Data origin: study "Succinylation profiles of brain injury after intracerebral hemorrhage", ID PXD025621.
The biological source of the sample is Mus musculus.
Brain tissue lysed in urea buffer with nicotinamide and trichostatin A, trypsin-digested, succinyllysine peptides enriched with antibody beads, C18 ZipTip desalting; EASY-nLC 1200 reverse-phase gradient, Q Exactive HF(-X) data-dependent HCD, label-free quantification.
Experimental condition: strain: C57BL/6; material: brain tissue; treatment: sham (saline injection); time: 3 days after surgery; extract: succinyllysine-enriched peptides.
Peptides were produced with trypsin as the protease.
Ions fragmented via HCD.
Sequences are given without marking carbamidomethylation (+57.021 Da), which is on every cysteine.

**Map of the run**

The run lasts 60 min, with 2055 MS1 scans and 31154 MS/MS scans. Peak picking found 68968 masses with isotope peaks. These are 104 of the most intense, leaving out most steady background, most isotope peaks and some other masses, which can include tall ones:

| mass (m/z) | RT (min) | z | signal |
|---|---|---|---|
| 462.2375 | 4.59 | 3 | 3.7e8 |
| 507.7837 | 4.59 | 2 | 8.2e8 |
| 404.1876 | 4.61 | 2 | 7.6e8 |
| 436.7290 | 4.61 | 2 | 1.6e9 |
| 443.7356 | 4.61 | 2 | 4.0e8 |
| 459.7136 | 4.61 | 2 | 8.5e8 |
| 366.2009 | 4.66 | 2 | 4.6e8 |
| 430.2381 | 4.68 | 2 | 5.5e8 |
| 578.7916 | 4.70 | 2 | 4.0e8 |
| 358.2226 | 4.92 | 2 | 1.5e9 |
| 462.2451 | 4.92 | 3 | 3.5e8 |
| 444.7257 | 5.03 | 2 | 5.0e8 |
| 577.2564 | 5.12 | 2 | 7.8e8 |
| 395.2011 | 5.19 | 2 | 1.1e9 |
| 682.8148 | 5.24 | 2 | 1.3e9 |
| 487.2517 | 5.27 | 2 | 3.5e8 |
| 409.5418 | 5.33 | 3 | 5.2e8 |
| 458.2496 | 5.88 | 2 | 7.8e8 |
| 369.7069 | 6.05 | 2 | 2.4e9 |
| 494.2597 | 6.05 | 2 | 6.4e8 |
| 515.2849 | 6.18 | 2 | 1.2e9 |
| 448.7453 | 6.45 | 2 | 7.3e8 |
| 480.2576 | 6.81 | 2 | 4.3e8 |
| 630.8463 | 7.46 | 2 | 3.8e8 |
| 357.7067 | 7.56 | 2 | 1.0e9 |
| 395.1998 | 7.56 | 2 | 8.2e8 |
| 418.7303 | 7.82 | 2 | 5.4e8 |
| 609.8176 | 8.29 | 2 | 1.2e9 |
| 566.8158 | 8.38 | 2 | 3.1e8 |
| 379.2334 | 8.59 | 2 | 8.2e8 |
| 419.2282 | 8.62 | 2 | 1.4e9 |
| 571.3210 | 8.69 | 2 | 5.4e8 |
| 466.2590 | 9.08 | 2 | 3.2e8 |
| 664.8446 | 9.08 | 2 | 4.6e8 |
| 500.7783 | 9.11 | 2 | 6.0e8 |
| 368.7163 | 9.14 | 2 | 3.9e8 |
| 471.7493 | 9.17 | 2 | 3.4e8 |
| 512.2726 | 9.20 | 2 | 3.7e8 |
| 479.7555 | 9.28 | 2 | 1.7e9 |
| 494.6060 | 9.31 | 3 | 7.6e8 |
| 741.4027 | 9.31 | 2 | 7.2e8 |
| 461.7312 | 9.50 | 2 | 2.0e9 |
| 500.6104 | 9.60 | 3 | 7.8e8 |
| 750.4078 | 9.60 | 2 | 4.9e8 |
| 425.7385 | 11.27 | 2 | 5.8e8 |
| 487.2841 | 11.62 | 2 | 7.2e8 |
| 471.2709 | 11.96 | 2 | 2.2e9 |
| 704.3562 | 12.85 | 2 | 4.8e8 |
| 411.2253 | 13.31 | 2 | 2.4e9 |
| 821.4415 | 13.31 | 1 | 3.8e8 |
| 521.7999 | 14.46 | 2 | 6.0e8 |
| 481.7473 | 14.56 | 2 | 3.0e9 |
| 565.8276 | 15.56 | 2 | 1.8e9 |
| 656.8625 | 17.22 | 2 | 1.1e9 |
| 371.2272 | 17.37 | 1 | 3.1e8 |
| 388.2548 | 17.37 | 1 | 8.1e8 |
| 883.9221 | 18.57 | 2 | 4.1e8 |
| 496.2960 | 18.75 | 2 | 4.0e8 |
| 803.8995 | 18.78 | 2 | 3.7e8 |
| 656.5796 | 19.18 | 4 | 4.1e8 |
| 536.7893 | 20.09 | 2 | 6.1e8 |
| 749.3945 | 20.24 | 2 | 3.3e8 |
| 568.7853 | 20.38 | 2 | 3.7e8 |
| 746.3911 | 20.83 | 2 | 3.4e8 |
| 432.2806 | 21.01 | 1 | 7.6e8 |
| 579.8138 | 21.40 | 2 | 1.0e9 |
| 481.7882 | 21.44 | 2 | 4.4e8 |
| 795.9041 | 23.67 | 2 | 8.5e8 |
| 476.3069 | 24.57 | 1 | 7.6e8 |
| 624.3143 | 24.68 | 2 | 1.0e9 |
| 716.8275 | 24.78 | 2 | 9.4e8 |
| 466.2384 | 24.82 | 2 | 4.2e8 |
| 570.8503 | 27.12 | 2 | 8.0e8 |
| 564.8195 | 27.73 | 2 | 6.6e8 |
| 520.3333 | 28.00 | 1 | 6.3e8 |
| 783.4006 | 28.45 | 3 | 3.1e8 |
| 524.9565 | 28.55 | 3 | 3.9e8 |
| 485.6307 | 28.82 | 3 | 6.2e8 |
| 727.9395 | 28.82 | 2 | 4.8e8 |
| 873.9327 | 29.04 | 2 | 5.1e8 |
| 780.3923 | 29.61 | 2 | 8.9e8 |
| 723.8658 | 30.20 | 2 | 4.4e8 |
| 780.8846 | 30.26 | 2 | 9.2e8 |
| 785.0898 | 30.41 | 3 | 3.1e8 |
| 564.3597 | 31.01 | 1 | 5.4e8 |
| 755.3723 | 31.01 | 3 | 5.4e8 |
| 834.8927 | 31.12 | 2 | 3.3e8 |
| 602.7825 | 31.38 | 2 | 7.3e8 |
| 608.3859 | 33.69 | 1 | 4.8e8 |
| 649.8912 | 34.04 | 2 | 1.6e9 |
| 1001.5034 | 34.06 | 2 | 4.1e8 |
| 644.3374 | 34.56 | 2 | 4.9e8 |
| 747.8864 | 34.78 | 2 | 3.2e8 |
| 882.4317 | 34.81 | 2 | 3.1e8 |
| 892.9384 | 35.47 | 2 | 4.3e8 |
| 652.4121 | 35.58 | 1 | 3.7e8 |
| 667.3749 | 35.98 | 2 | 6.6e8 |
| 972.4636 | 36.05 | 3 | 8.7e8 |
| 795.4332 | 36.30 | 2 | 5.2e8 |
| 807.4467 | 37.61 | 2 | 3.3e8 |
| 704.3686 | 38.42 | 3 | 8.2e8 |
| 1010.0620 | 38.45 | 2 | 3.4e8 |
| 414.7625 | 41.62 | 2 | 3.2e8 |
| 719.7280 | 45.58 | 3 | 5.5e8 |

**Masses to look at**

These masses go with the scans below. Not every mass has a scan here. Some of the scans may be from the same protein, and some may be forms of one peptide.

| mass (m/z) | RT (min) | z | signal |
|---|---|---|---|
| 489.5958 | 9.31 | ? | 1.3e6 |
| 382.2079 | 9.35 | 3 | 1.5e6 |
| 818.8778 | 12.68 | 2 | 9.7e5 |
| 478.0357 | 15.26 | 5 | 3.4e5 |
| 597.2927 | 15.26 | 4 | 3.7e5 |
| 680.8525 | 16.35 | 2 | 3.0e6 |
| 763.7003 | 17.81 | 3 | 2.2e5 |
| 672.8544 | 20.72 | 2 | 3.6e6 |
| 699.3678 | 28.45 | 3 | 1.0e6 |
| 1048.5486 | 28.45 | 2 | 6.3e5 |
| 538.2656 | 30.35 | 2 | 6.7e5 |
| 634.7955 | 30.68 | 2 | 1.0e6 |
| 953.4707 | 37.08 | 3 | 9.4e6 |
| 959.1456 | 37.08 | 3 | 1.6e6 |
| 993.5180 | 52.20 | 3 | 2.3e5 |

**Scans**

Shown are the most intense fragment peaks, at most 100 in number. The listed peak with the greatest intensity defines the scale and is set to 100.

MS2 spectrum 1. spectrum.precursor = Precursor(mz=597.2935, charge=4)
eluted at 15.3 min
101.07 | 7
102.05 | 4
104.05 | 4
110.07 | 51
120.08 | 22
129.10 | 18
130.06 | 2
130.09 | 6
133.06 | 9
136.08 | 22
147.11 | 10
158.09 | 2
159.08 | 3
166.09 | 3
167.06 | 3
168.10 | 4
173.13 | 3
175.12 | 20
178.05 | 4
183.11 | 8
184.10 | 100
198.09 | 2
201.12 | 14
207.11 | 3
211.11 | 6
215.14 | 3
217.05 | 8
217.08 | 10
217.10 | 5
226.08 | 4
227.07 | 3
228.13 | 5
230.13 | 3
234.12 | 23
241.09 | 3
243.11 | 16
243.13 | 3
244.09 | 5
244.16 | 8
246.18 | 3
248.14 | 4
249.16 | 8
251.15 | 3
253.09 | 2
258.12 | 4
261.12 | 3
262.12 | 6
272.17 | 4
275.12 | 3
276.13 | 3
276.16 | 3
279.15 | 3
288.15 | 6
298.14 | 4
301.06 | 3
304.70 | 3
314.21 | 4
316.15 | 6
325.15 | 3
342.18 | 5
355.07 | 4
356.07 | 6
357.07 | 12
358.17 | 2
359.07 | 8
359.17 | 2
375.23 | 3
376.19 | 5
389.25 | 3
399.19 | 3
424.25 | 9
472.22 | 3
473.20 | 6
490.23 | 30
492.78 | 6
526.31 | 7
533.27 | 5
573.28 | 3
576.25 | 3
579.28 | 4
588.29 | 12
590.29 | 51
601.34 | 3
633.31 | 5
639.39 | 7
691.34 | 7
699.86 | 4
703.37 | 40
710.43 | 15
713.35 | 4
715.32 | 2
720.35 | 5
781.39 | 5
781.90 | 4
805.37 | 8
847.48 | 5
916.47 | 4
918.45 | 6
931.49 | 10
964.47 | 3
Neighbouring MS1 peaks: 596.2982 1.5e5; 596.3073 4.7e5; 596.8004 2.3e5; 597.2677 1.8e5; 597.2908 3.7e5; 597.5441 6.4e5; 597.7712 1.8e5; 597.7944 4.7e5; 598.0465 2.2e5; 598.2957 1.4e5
Shortlist:
1. K(succ)SGVTDHYALDDHHALHLTR (very high, 99%)
Protein: Methylcrotonoyl-CoA carboxylase beta chain, mitochondrial (Mccc2, Q3ULD5)
Fragment ions:
  110.07 immonium H
  136.08 immonium Y
  158.09 y1-NH3
  175.12 y1
  201.12 a1
  276.16 y2
  288.15 a2
  298.14 b2-H2O
  316.15 b2
  389.25 y3
  424.25 y7(2+)
  492.78 y8(2+)
  526.31 y4
  639.39 y5
  699.86 y12(2+)
  710.43 y6
  781.39 y13(2+)
  847.48 y7

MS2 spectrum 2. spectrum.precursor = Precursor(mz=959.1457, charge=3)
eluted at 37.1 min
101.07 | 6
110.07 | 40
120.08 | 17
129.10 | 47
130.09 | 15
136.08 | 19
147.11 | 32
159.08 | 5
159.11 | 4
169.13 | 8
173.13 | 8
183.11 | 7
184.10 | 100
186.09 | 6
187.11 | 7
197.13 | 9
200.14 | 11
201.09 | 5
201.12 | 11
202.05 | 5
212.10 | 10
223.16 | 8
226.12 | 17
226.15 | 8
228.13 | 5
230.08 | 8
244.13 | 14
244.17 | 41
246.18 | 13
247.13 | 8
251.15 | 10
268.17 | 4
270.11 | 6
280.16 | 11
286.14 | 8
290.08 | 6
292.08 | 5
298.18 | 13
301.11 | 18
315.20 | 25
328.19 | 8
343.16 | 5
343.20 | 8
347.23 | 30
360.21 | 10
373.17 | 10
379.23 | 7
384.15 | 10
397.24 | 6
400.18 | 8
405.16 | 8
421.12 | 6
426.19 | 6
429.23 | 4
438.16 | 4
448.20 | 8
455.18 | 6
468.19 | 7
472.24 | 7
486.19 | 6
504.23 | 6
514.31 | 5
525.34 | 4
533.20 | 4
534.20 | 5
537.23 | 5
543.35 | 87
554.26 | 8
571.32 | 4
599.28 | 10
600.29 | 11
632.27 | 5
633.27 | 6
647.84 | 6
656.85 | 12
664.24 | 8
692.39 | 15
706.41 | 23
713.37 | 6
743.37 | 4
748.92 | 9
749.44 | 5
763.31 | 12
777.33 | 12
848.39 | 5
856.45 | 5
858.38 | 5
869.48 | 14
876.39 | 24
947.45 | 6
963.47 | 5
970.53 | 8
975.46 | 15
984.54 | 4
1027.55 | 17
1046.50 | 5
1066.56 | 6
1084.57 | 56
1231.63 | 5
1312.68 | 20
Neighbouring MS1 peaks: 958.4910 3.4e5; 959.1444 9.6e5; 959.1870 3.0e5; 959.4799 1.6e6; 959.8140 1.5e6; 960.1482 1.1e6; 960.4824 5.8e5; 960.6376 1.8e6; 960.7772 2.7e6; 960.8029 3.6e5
Shortlist:
1. VSGVECM(ox)IVANDATVK(succ)GGTYYPVTVK with an M+1 precursor (high, 85%)
2. VSGVECM(ox)IVAN(deam)DATVK(succ)GGTYYPVTVK (very low, 5%)
A deamidated peptide is hard to tell from a heavier isotope of the unmodified one.
Protein: Methylcrotonoyl-CoA carboxylase beta chain, mitochondrial (Mccc2, Q3ULD5)
Fragment ions, taking the likeliest candidate:
  129.10 y1-H2O
  130.09 y1-NH3
  136.08 immonium Y
  147.11 y1
  159.11 a2
  187.11 b2
  226.12 b3-H2O
  244.13 b3
  246.18 y2
  280.16 int. PVT-H2O
  286.14 int. GVE
  298.18 int. PVT
  301.11 int. AND
  315.20 a4
  343.20 b4
  347.23 y3
  373.17 int. SGVE
  397.24 int. PVTV
  400.18 int. VAND
  429.23 int. TVK(succ)
  472.24 b5
  525.34 y5-H2O
  543.35 y5
  632.27 b6
  633.27 b6 isotope
  647.84 y11-H2O(2+)
  656.85 y11(2+)
  706.41 y6
  869.48 y7
  970.53 y8
  1027.55 y9
  1066.56 y10-H2O
  1084.57 y10
  1312.68 y11

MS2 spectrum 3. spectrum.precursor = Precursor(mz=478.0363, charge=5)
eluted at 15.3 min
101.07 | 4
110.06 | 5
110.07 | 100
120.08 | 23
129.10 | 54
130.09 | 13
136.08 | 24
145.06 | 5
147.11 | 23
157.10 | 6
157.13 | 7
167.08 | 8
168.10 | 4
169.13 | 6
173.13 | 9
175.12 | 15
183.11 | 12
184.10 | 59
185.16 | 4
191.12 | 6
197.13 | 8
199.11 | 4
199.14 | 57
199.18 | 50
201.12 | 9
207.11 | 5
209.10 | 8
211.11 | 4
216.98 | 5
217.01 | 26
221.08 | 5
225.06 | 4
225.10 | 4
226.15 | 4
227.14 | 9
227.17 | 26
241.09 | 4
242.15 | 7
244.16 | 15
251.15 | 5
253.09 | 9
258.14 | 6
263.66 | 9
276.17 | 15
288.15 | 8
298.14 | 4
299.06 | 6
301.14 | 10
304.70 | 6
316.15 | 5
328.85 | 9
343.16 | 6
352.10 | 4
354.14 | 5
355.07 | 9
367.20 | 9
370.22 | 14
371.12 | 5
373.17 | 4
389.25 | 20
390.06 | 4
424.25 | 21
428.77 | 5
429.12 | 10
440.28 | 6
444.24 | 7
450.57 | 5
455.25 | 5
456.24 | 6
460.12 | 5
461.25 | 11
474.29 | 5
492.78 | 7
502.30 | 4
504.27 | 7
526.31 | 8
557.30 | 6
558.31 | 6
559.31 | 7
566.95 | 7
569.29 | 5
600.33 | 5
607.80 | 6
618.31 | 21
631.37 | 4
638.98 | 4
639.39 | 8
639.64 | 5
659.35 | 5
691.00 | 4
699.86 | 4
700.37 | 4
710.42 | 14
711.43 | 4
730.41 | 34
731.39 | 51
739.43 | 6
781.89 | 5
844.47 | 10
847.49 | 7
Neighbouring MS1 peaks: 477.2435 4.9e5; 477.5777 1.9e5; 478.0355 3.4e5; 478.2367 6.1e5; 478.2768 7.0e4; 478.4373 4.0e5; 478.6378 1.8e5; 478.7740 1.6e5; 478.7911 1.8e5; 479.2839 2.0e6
The same neutral mass as scan 1, at another charge and at about the same time. Shared peaks include that scan's y3, y4, y5, y6, y7, y7(2+), y8(2+) and y12(2+).
Shortlist:
1. K(succ)SGVTDHYALDDHHALHLTR (very high, 99%)
Protein: Methylcrotonoyl-CoA carboxylase beta chain, mitochondrial (Mccc2, Q3ULD5)
Fragment ions:
  110.07 immonium H
  136.08 immonium Y
  175.12 y1
  201.12 a1
  258.14 int. GVT
  263.66 y4(2+)
  276.17 y2
  288.15 a2
  298.14 b2-H2O
  316.15 b2
  328.85 y8(3+)
  354.14 int. TDH
  367.20 y9(3+)
  373.17 b3
  389.25 y3
  424.25 y7(2+)
  492.78 y8(2+)
  526.31 y4
  566.95 y14(3+)
  607.80 y10(2+)
  638.98 y16(3+)
  639.39 y5
  691.00 y18(3+)
  699.86 y12(2+)
  700.37 y12(2+) isotope
  710.42 y6
  847.49 y7

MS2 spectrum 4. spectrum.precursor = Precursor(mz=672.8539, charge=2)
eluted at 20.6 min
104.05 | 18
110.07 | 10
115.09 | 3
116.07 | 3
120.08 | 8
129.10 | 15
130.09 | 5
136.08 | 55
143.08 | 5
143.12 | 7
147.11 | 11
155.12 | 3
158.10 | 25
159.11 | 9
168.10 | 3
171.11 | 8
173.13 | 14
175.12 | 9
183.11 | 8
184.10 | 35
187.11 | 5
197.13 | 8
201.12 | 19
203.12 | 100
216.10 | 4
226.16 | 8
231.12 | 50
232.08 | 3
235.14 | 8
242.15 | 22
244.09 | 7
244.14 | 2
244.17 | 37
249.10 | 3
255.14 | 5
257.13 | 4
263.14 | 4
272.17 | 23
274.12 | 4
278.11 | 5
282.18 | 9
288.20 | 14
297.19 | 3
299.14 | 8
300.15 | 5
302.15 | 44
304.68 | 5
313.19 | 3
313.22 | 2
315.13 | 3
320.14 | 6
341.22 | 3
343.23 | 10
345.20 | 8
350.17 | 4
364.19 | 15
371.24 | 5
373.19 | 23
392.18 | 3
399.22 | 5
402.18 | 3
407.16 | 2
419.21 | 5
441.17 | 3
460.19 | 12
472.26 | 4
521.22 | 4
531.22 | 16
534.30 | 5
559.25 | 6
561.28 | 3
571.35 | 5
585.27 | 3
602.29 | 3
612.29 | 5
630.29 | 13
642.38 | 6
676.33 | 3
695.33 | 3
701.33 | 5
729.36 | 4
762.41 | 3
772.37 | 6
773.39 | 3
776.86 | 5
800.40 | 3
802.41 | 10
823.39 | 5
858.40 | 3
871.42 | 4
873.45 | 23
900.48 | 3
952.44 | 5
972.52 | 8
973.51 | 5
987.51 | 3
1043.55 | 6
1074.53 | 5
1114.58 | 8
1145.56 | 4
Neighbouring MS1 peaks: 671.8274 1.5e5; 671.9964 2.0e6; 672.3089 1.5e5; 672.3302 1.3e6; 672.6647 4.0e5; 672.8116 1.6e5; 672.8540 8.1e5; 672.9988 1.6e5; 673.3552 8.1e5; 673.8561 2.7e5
Shortlist:
1. MVAAVACAK(succ)VPK (very high, 99%)
Protein: Methylcrotonoyl-CoA carboxylase beta chain, mitochondrial (Mccc2, Q3ULD5)
Fragment ions:
  104.05 immonium M
  129.10 y1-H2O
  130.09 y1-NH3
  147.11 y1
  203.12 a2
  226.16 y2-H2O
  231.12 b2
  242.15 int. VAA
  244.17 y2
  302.15 b3
  313.19 int. AAVA
  341.22 int. VAAV
  343.23 y3
  345.20 a4
  373.19 b4
  399.22 int. AK(succ)V
  402.18 int. AVAC
  460.19 int. CAK(succ)
  472.26 b5
  531.22 int. ACAK(succ)
  559.25 int. CAK(succ)V
  571.35 y4
  642.38 y5
  802.41 y6
  873.45 y7
  972.52 y8
  1043.55 y9
  1114.58 y10

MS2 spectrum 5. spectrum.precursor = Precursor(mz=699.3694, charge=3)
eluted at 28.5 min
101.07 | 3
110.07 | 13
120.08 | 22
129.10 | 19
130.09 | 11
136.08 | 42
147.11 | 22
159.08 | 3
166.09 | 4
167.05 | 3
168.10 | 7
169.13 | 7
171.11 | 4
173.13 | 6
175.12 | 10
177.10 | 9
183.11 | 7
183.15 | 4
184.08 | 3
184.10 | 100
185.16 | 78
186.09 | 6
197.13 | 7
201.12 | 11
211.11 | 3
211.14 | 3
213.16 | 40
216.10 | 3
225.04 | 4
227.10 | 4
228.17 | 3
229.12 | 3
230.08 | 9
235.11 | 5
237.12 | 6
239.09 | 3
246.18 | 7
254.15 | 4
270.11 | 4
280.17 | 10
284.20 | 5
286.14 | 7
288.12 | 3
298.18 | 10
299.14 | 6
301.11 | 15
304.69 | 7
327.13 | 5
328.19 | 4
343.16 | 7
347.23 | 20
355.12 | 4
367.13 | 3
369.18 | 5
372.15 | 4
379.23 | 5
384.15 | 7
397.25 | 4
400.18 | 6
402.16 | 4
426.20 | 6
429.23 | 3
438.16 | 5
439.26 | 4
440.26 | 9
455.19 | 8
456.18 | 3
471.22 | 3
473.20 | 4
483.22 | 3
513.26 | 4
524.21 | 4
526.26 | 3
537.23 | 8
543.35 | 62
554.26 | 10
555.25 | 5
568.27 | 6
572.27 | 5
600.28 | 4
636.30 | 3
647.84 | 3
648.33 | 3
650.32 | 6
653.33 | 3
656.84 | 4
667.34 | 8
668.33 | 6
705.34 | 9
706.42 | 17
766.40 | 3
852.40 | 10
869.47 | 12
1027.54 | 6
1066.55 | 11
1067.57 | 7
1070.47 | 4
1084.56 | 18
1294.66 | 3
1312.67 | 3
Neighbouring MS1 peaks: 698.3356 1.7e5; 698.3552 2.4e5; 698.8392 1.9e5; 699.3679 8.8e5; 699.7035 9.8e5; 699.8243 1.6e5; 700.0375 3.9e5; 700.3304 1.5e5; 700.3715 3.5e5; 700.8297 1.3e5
Shortlist:
1. IVANDATVK(succ)GGTYYPVTVK (high, 90%)
Protein: Methylcrotonoyl-CoA carboxylase beta chain, mitochondrial (Mccc2, Q3ULD5)
Fragment ions:
  129.10 y1-H2O
  130.09 y1-NH3
  136.08 immonium Y
  147.11 y1
  159.08 int. GT
  169.13 int. PV-CO
  171.11 int. VA
  173.13 int. TV-CO
  183.11 int. TV-H2O
  185.16 a2
  186.09 int. AN
  197.13 int. PV
  201.12 int. TV
  213.16 b2
  216.10 int. GGT
  228.17 y2-H2O
  230.08 int. ND
  246.18 y2
  270.11 int. DAT-H2O
  280.17 int. PVT-H2O
  284.20 b3
  286.14 int. K(succ)G
  288.12 int. DAT
  298.18 int. PVT
  299.14 int. YY-CO
  301.11 int. AND
  327.13 int. YY
  328.19 int. VK(succ)
  343.16 int. K(succ)GG
  347.23 y3
  372.15 int. ANDA
  400.18 int. VAND
  402.16 int. NDAT
  429.23 int. TVK(succ)
  513.26 b5
  543.35 y5
  647.84 y11-H2O(2+)
  648.33 y11-NH3(2+)
  656.84 y11(2+)
  667.34 b7-H2O
  668.33 b7-NH3
  706.42 y6
  766.40 b8-H2O
  869.47 y7
  1027.54 y9
  1066.55 y10-H2O
  1084.56 y10
  1294.66 y11-H2O
  1312.67 y11

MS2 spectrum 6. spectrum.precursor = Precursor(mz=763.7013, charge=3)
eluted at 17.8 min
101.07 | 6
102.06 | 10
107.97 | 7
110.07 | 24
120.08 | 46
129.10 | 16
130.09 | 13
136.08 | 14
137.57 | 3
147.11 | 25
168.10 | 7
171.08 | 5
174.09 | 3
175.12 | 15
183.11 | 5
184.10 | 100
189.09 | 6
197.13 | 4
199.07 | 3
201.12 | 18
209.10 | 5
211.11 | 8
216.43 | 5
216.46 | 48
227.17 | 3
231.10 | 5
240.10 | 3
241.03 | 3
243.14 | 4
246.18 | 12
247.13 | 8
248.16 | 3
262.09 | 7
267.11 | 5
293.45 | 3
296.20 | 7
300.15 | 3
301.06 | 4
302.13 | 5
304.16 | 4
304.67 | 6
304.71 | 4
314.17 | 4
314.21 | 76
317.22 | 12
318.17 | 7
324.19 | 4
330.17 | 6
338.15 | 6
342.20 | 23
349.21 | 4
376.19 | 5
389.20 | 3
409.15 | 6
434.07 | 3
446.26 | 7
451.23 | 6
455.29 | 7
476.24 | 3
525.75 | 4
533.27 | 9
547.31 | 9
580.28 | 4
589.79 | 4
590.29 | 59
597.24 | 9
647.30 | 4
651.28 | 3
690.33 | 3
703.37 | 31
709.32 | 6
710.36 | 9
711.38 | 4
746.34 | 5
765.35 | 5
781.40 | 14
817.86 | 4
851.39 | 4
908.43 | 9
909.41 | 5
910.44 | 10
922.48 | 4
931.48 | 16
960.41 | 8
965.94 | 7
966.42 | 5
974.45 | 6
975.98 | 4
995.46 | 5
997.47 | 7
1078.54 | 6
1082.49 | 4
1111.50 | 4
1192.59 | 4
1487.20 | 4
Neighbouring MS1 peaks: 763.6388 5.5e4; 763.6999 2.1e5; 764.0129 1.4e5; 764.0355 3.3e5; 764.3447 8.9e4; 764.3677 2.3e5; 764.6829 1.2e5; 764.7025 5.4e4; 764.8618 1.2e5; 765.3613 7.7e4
Shortlist:
1. K(succ)LLEAHEEQNSEAYTEAVK (very high, 99%)
Protein: Beta-soluble NSF attachment protein (Napb, P28663)
Fragment ions:
  101.07 immonium Q
  102.06 immonium E
  110.07 immonium H
  129.10 y1-H2O
  130.09 y1-NH3
  136.08 immonium Y
  147.11 y1
  201.12 a1
  246.18 y2
  300.15 int. EAV
  302.13 int. TEA
  314.21 a2
  317.22 y3
  324.19 b2-H2O
  338.15 int. EAH
  342.20 b2
  446.26 y4
  451.23 int. LEAH
  455.29 b3
  525.75 b8(2+)
  547.31 y5
  589.79 b9(2+)
  690.33 b11(2+)
  710.36 y6
  746.34 b12-NH3(2+)
  781.40 y7
  817.86 y14(2+)
  909.41 y16-NH3(2+)
  910.44 y8
  965.94 y17-NH3(2+)
  974.45 y17(2+)
  997.47 y9

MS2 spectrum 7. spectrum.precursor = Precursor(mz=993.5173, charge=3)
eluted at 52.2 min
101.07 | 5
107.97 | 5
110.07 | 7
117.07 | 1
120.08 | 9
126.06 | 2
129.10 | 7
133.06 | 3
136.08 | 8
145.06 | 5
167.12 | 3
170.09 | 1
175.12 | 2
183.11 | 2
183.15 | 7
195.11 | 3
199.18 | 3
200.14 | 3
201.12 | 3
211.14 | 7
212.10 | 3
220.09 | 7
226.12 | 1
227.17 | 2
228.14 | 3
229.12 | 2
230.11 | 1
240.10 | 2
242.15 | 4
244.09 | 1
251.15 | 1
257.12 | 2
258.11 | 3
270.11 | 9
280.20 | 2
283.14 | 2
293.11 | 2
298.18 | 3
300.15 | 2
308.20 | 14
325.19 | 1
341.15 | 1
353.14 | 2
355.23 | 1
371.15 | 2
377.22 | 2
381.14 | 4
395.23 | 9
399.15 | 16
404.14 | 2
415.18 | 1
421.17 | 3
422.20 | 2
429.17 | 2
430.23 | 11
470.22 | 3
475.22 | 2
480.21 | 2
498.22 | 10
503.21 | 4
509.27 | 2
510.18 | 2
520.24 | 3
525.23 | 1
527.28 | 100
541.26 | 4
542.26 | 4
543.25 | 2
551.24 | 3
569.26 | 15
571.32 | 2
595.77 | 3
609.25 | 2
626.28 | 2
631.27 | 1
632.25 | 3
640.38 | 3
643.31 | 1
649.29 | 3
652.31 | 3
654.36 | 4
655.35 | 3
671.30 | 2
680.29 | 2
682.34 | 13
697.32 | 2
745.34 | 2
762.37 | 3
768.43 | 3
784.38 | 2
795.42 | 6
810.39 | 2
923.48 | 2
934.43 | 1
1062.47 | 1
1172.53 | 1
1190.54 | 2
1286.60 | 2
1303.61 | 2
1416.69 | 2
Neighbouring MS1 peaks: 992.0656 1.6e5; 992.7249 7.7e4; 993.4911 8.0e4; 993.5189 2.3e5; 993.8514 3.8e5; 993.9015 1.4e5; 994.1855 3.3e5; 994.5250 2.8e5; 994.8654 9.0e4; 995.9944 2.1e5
Shortlist:
1. QEYVELGDQQLLLQPGDEVAIIPPISGG (very high, 99%)
Protein: Molybdopterin synthase sulfur carrier subunit (Mocs2, Q9Z224)
Fragment ions:
  101.07 a1
  117.07 int. SG-CO
  133.06 y2
  136.08 immonium Y
  145.06 int. SG
  167.12 int. PP-CO
  183.11 int. IS-H2O
  183.15 int. IP-CO
  195.11 int. PP
  199.18 int. LL-CO
  201.12 int. IS
  211.14 int. IP
  220.09 y3
  226.12 int. QP
  227.17 int. LL
  229.12 int. VE
  230.11 a2
  240.10 b2-H2O
  242.15 int. QL
  244.09 int. DQ
  257.12 int. QQ
  258.11 b2
  270.11 int. PGD
  283.14 int. QPG
  293.11 int. EY
  298.18 int. PIS
  300.15 int. ELG
  308.20 int. IPP
  355.23 int. QLL
  395.23 int. PPIS
  399.15 int. PGDE
  404.14 b3-NH3
  415.18 int. ELGD
  421.17 b3
  429.17 int. GDQQ
  430.23 y5
  498.22 int. PGDEV
  503.21 b4-NH3
  509.27 y6-H2O
  520.24 b4
  527.28 y6
  569.26 int. PGDEVA
  631.27 b5-H2O
  632.25 b5-NH3
  649.29 b5
  745.34 b6-NH3
  762.37 b6
  934.43 b8
  1062.47 b9
  1172.53 b10-H2O
  1190.54 b10
  1286.60 b11-NH3
  1303.61 b11
  1416.69 b12

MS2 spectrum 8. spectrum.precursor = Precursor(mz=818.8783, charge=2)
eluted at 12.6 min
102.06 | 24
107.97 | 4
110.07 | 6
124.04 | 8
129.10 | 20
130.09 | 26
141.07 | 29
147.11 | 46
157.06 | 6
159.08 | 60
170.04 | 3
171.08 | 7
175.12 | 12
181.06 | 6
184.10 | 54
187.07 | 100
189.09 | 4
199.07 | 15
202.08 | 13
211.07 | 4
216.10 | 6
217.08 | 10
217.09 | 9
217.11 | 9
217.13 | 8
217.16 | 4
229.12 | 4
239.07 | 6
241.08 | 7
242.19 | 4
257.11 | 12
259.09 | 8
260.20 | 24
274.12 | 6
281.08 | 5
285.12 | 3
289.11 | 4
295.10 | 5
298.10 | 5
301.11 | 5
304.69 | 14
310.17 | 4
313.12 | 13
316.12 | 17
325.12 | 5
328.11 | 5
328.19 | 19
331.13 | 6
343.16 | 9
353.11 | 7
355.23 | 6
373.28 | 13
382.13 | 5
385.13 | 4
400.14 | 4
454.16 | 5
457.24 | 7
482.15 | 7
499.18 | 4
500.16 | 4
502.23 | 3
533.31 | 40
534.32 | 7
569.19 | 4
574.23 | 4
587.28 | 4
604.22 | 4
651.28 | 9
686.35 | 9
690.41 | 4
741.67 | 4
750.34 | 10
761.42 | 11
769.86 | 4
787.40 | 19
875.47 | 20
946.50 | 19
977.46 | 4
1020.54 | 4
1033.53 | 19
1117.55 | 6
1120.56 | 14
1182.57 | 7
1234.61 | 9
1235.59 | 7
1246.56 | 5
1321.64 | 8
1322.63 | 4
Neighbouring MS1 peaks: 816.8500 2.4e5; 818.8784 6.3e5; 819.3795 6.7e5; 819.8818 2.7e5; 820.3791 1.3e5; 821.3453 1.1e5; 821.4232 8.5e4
Shortlist:
1. GEESNSSANK(succ)CLLK (very high, 99%)
Protein: Beta-soluble NSF attachment protein (Napb, P28663) (or a close relative)
Fragment ions:
  102.06 immonium E
  129.10 y1-H2O
  130.09 y1-NH3
  147.11 y1
  159.08 a2
  187.07 b2
  202.08 int. SN
  241.08 int. EE-H2O
  242.19 y2-H2O
  259.09 int. EE
  260.20 y2
  274.12 int. CL
  289.11 int. SNS
  298.10 b3-H2O
  313.12 int. ESN-H2O
  316.12 b3
  331.13 int. ESN
  343.16 int. NK(succ)
  373.28 y3
  385.13 b4-H2O
  499.18 b5-H2O
  500.16 b5-NH3
  502.23 int. K(succ)CL
  533.31 y4
  574.23 int. ANK(succ)C
  604.22 b6
  761.42 y5
  875.47 y6
  946.50 y7
  1033.53 y8
  1120.56 y9
  1234.61 y10
  1321.64 y11

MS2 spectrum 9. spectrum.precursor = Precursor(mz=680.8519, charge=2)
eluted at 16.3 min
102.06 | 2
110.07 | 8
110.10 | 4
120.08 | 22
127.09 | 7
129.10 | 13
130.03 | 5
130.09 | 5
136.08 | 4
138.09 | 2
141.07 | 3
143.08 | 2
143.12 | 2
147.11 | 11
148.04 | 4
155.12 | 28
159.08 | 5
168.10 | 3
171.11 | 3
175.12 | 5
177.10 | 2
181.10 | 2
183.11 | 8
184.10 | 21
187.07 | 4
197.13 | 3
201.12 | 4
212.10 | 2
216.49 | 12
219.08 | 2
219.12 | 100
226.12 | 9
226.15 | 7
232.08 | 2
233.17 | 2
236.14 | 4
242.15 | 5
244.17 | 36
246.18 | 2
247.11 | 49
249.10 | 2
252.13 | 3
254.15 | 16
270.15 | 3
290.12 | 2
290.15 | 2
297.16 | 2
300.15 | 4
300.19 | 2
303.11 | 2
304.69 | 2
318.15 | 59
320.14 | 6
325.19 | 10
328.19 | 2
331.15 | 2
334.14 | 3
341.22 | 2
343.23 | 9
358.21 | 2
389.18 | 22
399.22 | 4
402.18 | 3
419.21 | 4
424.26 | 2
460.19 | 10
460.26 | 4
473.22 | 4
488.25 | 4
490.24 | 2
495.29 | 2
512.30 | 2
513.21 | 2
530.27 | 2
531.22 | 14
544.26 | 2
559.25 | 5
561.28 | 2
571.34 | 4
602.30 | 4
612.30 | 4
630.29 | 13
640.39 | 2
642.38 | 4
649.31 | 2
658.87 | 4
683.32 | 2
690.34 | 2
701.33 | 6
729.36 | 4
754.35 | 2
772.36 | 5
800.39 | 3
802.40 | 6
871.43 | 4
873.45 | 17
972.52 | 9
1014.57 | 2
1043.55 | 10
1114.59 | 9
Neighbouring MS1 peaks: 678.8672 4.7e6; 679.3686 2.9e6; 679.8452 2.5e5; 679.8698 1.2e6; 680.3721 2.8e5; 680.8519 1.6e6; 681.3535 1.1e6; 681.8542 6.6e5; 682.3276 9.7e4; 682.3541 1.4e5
Against scan 4, the neutral mass is about 16.00 Da heavier. Shared peaks include scan 4's y3, y4, y5, y6, y7, y8, y9 and y10. Shifted by that mass: scan 4's b2 to 247.11, b3 to 318.15, b4 to 389.18, b5 to 488.25.
Shortlist:
1. M(ox)VAAVACAK(succ)VPK (very high, 99%)
Protein: Methylcrotonoyl-CoA carboxylase beta chain, mitochondrial (Mccc2, Q3ULD5)
Fragment ions:
  129.10 y1-H2O
  130.09 y1-NH3
  143.08 int. AA
  143.12 int. VA-CO
  147.11 y1
  171.11 int. VA
  183.11 b2-CH4SO
  197.13 int. VP
  219.12 a2
  226.15 y2-H2O
  232.08 int. AC
  242.15 int. VAA
  244.17 y2
  247.11 b2
  254.15 b3-CH4SO
  290.15 a3
  300.15 int. AK(succ)
  300.19 int. K(succ)V-CO
  303.11 int. ACA
  318.15 b3
  325.19 b4-CH4SO
  328.19 int. K(succ)V
  331.15 int. VAC
  341.22 int. VAAV
  343.23 y3
  389.18 b4
  399.22 int. AK(succ)V
  402.18 int. AVAC
  460.19 int. CAK(succ)
  460.26 a5
  488.25 b5
  495.29 b6-CH4SO
  531.22 int. ACAK(succ)
  559.25 int. CAK(succ)V
  571.34 y4
  642.38 y5
  802.40 y6
  873.45 y7
  972.52 y8
  1043.55 y9
  1114.59 y10

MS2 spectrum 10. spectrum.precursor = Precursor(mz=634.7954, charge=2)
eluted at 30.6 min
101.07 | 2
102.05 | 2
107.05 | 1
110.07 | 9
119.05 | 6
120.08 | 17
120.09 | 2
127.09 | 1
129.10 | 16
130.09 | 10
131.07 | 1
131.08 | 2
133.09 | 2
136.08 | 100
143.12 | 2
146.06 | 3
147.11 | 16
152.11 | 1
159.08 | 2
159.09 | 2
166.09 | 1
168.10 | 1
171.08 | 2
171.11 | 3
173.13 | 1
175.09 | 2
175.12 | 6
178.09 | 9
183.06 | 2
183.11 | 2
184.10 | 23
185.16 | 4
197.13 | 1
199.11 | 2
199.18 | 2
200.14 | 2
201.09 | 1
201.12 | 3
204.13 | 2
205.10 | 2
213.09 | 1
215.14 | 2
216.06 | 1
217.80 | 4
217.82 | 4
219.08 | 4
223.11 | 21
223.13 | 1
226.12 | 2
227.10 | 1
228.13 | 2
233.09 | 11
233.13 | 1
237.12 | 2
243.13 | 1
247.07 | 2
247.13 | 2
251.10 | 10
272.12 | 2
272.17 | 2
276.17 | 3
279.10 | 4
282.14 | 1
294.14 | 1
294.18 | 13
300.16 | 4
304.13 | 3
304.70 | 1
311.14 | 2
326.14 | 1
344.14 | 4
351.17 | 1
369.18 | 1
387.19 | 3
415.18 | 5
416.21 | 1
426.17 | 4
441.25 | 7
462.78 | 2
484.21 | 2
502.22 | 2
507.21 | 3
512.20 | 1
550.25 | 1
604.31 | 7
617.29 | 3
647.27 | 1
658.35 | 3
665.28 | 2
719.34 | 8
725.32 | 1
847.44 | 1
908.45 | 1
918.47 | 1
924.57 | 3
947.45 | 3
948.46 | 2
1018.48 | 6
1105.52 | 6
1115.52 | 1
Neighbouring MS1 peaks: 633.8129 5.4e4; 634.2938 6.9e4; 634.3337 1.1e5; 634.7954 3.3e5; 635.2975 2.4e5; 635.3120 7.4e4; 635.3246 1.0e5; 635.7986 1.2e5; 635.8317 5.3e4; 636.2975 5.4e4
Shortlist:
1. YSAK(succ)DYFFK (very high, 99%)
Protein: Beta-soluble NSF attachment protein (Napb, P28663) (or a close relative)
Fragment ions:
  120.08 immonium F
  129.10 y1-H2O
  130.09 y1-NH3
  131.08 int. SA-CO
  136.08 immonium Y
  147.11 y1
  159.08 int. SA
  223.11 a2
  233.09 b2-H2O
  251.10 b2
  276.17 y2-H2O
  279.10 int. DY
  294.14 a3
  294.18 y2
  300.16 int. AK(succ)
  304.13 b3-H2O
  311.14 int. YF
  344.14 int. K(succ)D
  351.17 y5-H2O(2+)
  369.18 int. SAK(succ)-H2O
  387.19 int. SAK(succ)
  415.18 int. AK(succ)D
  426.17 int. DYF
  441.25 y3
  502.22 int. SAK(succ)D
  507.21 int. K(succ)DY
  550.25 b4
  604.31 y4
  647.27 b5-H2O
  665.28 b5
  719.34 y5
  947.45 y6
  1018.48 y7
  1105.52 y8

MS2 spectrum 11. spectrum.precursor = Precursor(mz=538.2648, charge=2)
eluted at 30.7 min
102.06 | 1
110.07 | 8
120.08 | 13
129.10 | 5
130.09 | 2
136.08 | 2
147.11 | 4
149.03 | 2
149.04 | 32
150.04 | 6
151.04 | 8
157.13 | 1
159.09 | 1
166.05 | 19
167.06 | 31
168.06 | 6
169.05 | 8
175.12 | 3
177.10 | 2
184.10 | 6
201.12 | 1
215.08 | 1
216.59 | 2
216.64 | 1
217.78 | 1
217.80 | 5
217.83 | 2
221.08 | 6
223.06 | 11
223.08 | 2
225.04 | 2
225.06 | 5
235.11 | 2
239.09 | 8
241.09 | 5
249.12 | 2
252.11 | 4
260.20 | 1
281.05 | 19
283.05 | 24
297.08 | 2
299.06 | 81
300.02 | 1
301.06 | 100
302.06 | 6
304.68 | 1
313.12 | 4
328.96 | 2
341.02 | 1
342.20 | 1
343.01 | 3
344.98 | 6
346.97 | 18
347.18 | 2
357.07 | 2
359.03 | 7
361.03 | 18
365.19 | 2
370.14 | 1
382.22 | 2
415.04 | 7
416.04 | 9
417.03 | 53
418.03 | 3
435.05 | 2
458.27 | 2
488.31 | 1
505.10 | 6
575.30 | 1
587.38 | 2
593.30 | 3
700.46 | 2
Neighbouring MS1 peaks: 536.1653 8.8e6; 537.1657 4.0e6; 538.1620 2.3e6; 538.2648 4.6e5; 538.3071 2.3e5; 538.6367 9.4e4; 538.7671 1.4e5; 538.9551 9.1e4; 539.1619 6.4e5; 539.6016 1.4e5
Shortlist: unknown

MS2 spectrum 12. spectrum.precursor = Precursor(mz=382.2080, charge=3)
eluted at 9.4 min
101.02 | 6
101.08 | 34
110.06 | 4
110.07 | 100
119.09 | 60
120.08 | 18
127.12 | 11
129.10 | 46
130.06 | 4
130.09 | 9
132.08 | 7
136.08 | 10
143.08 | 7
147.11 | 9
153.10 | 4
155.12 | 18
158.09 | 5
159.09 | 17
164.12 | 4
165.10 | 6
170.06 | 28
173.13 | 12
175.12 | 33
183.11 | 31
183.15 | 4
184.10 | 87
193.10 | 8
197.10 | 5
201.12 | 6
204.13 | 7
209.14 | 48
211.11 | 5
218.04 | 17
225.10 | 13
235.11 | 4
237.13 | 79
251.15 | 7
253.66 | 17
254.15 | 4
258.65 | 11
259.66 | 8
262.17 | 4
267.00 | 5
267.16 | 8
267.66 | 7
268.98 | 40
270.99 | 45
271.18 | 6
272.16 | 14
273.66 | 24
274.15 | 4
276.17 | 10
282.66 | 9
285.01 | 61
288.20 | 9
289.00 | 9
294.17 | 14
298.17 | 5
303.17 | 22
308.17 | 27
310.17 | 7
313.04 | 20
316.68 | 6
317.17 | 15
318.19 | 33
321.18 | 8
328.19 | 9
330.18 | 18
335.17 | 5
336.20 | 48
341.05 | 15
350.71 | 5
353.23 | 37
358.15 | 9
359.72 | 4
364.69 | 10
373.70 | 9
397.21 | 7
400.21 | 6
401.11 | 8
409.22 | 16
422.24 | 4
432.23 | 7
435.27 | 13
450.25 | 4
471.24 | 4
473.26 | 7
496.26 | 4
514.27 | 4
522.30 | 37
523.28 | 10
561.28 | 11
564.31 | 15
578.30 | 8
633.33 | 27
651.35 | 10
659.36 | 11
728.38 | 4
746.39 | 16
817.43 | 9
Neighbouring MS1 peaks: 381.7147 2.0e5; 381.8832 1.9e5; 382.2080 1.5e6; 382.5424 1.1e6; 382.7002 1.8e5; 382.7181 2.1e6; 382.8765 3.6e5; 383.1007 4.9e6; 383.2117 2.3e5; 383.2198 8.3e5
Shortlist:
1. VK(succ)ASHSFLR (very high, 99%)
Protein: Beta-soluble NSF attachment protein (Napb, P28663)
Fragment ions:
  110.07 immonium H
  120.08 immonium F
  158.09 y1-NH3
  175.12 y1
  271.18 y2-NH3
  288.20 y2
  310.17 b2-H2O
  321.18 y5-H2O(2+)
  328.19 b2
  330.18 y5(2+)
  364.69 y6-H2O(2+)
  373.70 y6(2+)
  400.21 y7-H2O(2+)
  409.22 y7(2+)
  435.27 y3
  514.27 y8-H2O(2+)
  522.30 y4
  659.36 y5
  728.38 y6-H2O
  746.39 y6
  817.43 y7

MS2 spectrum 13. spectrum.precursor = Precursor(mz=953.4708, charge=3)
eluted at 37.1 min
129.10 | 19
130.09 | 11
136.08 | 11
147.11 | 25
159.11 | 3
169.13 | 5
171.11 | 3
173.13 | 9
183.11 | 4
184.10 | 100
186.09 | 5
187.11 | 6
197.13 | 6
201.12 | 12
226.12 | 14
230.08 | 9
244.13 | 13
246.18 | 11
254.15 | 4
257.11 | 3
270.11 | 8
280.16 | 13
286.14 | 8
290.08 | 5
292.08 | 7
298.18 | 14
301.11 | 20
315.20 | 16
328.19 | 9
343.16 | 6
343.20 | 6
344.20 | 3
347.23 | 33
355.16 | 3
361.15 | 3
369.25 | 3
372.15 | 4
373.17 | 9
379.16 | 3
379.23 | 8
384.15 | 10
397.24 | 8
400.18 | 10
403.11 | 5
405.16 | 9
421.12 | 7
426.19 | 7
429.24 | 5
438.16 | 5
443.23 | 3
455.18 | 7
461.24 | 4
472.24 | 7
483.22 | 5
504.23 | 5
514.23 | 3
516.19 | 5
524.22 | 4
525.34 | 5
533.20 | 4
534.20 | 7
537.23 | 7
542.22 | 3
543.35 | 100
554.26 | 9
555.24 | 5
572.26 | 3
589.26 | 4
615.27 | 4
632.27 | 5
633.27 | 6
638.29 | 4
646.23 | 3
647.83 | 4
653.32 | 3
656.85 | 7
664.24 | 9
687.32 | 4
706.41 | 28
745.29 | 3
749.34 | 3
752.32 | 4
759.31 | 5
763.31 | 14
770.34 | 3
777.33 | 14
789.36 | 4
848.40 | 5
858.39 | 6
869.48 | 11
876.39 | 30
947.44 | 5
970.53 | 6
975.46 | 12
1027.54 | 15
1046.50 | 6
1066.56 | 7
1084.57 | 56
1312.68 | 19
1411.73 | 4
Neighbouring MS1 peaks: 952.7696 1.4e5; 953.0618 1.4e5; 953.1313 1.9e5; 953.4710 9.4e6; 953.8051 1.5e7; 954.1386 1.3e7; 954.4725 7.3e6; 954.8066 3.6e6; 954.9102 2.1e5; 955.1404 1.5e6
Compared with scan 5, the neutral mass is about 762.30 Da heavier. Shared peaks include scan 5's y3, y5, y6, y7, y9, y10, y11 and y11(2+). Moved by the same mass: that scan's b2 to 975.46 (b9 here), b3 to 1046.50 (b10 here).
Shortlist:
1. VSGVECMIVANDATVK(succ)GGTYYPVTVK (very high, 99%)
Protein: Methylcrotonoyl-CoA carboxylase beta chain, mitochondrial (Mccc2, Q3ULD5)
Fragment ions:
  129.10 y1-H2O
  130.09 y1-NH3
  136.08 immonium Y
  147.11 y1
  159.11 a2
  169.13 int. PV-CO
  171.11 int. VA
  173.13 int. TV-CO
  183.11 int. TV-H2O
  186.09 int. AN
  187.11 b2
  197.13 int. PV
  201.12 int. TV
  226.12 b3-H2O
  230.08 int. ND
  244.13 b3
  246.18 y2
  280.16 int. PVT-H2O
  286.14 int. K(succ)G
  290.08 int. EC
  292.08 int. CM
  298.18 int. PVT
  301.11 int. AND
  315.20 a4
  328.19 int. VK(succ)
  343.20 b4
  344.20 int. MIV
  347.23 y3
  373.17 int. SGVE
  379.16 int. GGTY
  397.24 int. PVTV
  400.18 int. VAND
  403.11 int. ECM-H2O
  405.16 int. CMI
  421.12 int. ECM
  429.24 int. TVK(succ)
  461.24 int. YPVT
  472.24 b5
  504.23 int. CMIV
  525.34 y5-H2O
  534.20 int. ECMI
  543.35 y5
  632.27 b6
  647.83 y11-H2O(2+)
  656.85 y11(2+)
  706.41 y6
  745.29 b7-H2O
  763.31 b7
  848.40 a8
  858.39 b8-H2O
  869.48 y7
  876.39 b8
  970.53 y8
  975.46 b9
  1027.54 y9
  1046.50 b10
  1066.56 y10-H2O
  1084.57 y10
  1312.68 y11
  1411.73 y12

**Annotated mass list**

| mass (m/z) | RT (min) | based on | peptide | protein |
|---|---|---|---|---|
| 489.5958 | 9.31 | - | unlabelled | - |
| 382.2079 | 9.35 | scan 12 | VK(succ)ASHSFLR | Napb |
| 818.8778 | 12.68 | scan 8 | GEESNSSANK(succ)CLLK | Napb (or a close relative) |
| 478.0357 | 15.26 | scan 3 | K(succ)SGVTDHYALDDHHALHLTR | Mccc2 |
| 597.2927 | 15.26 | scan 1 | K(succ)SGVTDHYALDDHHALHLTR | Mccc2 |
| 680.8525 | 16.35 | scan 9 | M(ox)VAAVACAK(succ)VPK | Mccc2 |
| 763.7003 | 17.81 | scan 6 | K(succ)LLEAHEEQNSEAYTEAVK | Napb |
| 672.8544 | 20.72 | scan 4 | MVAAVACAK(succ)VPK | Mccc2 |
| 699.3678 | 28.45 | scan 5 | IVANDATVK(succ)GGTYYPVTVK | Mccc2 |
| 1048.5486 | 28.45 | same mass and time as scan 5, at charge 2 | IVANDATVK(succ)GGTYYPVTVK | Mccc2 |
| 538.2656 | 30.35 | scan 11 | unlabelled | - |
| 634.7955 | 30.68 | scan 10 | YSAK(succ)DYFFK | Napb (or a close relative) |
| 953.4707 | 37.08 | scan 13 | VSGVECMIVANDATVK(succ)GGTYYPVTVK | Mccc2 |
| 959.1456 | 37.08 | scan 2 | VSGVECM(ox)IVANDATVK(succ)GGTYYPVTVK with an M+1 precursor | Mccc2 |
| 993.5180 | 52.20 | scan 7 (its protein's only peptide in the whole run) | QEYVELGDQQLLLQPGDEVAIIPPISGG | Mocs2 (rests on one peptide) |

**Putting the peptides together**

- Scans 1, 2, 3, 4, 5, 9 and 13: 4 peptides of Methylcrotonoyl-CoA carboxylase beta chain, mitochondrial (Mccc2, Q3ULD5). These scans cover residues 126-151, 269-288 and 425-436 of its 563 residues.
- Scans 6, 8, 10 and 12: 4 peptides of Beta-soluble NSF attachment protein (Napb, P28663). These scans cover residues 21-29, 154-167, 200-208 and 246-264 of its 298 residues. 2 of the peptides could also come from a close relative.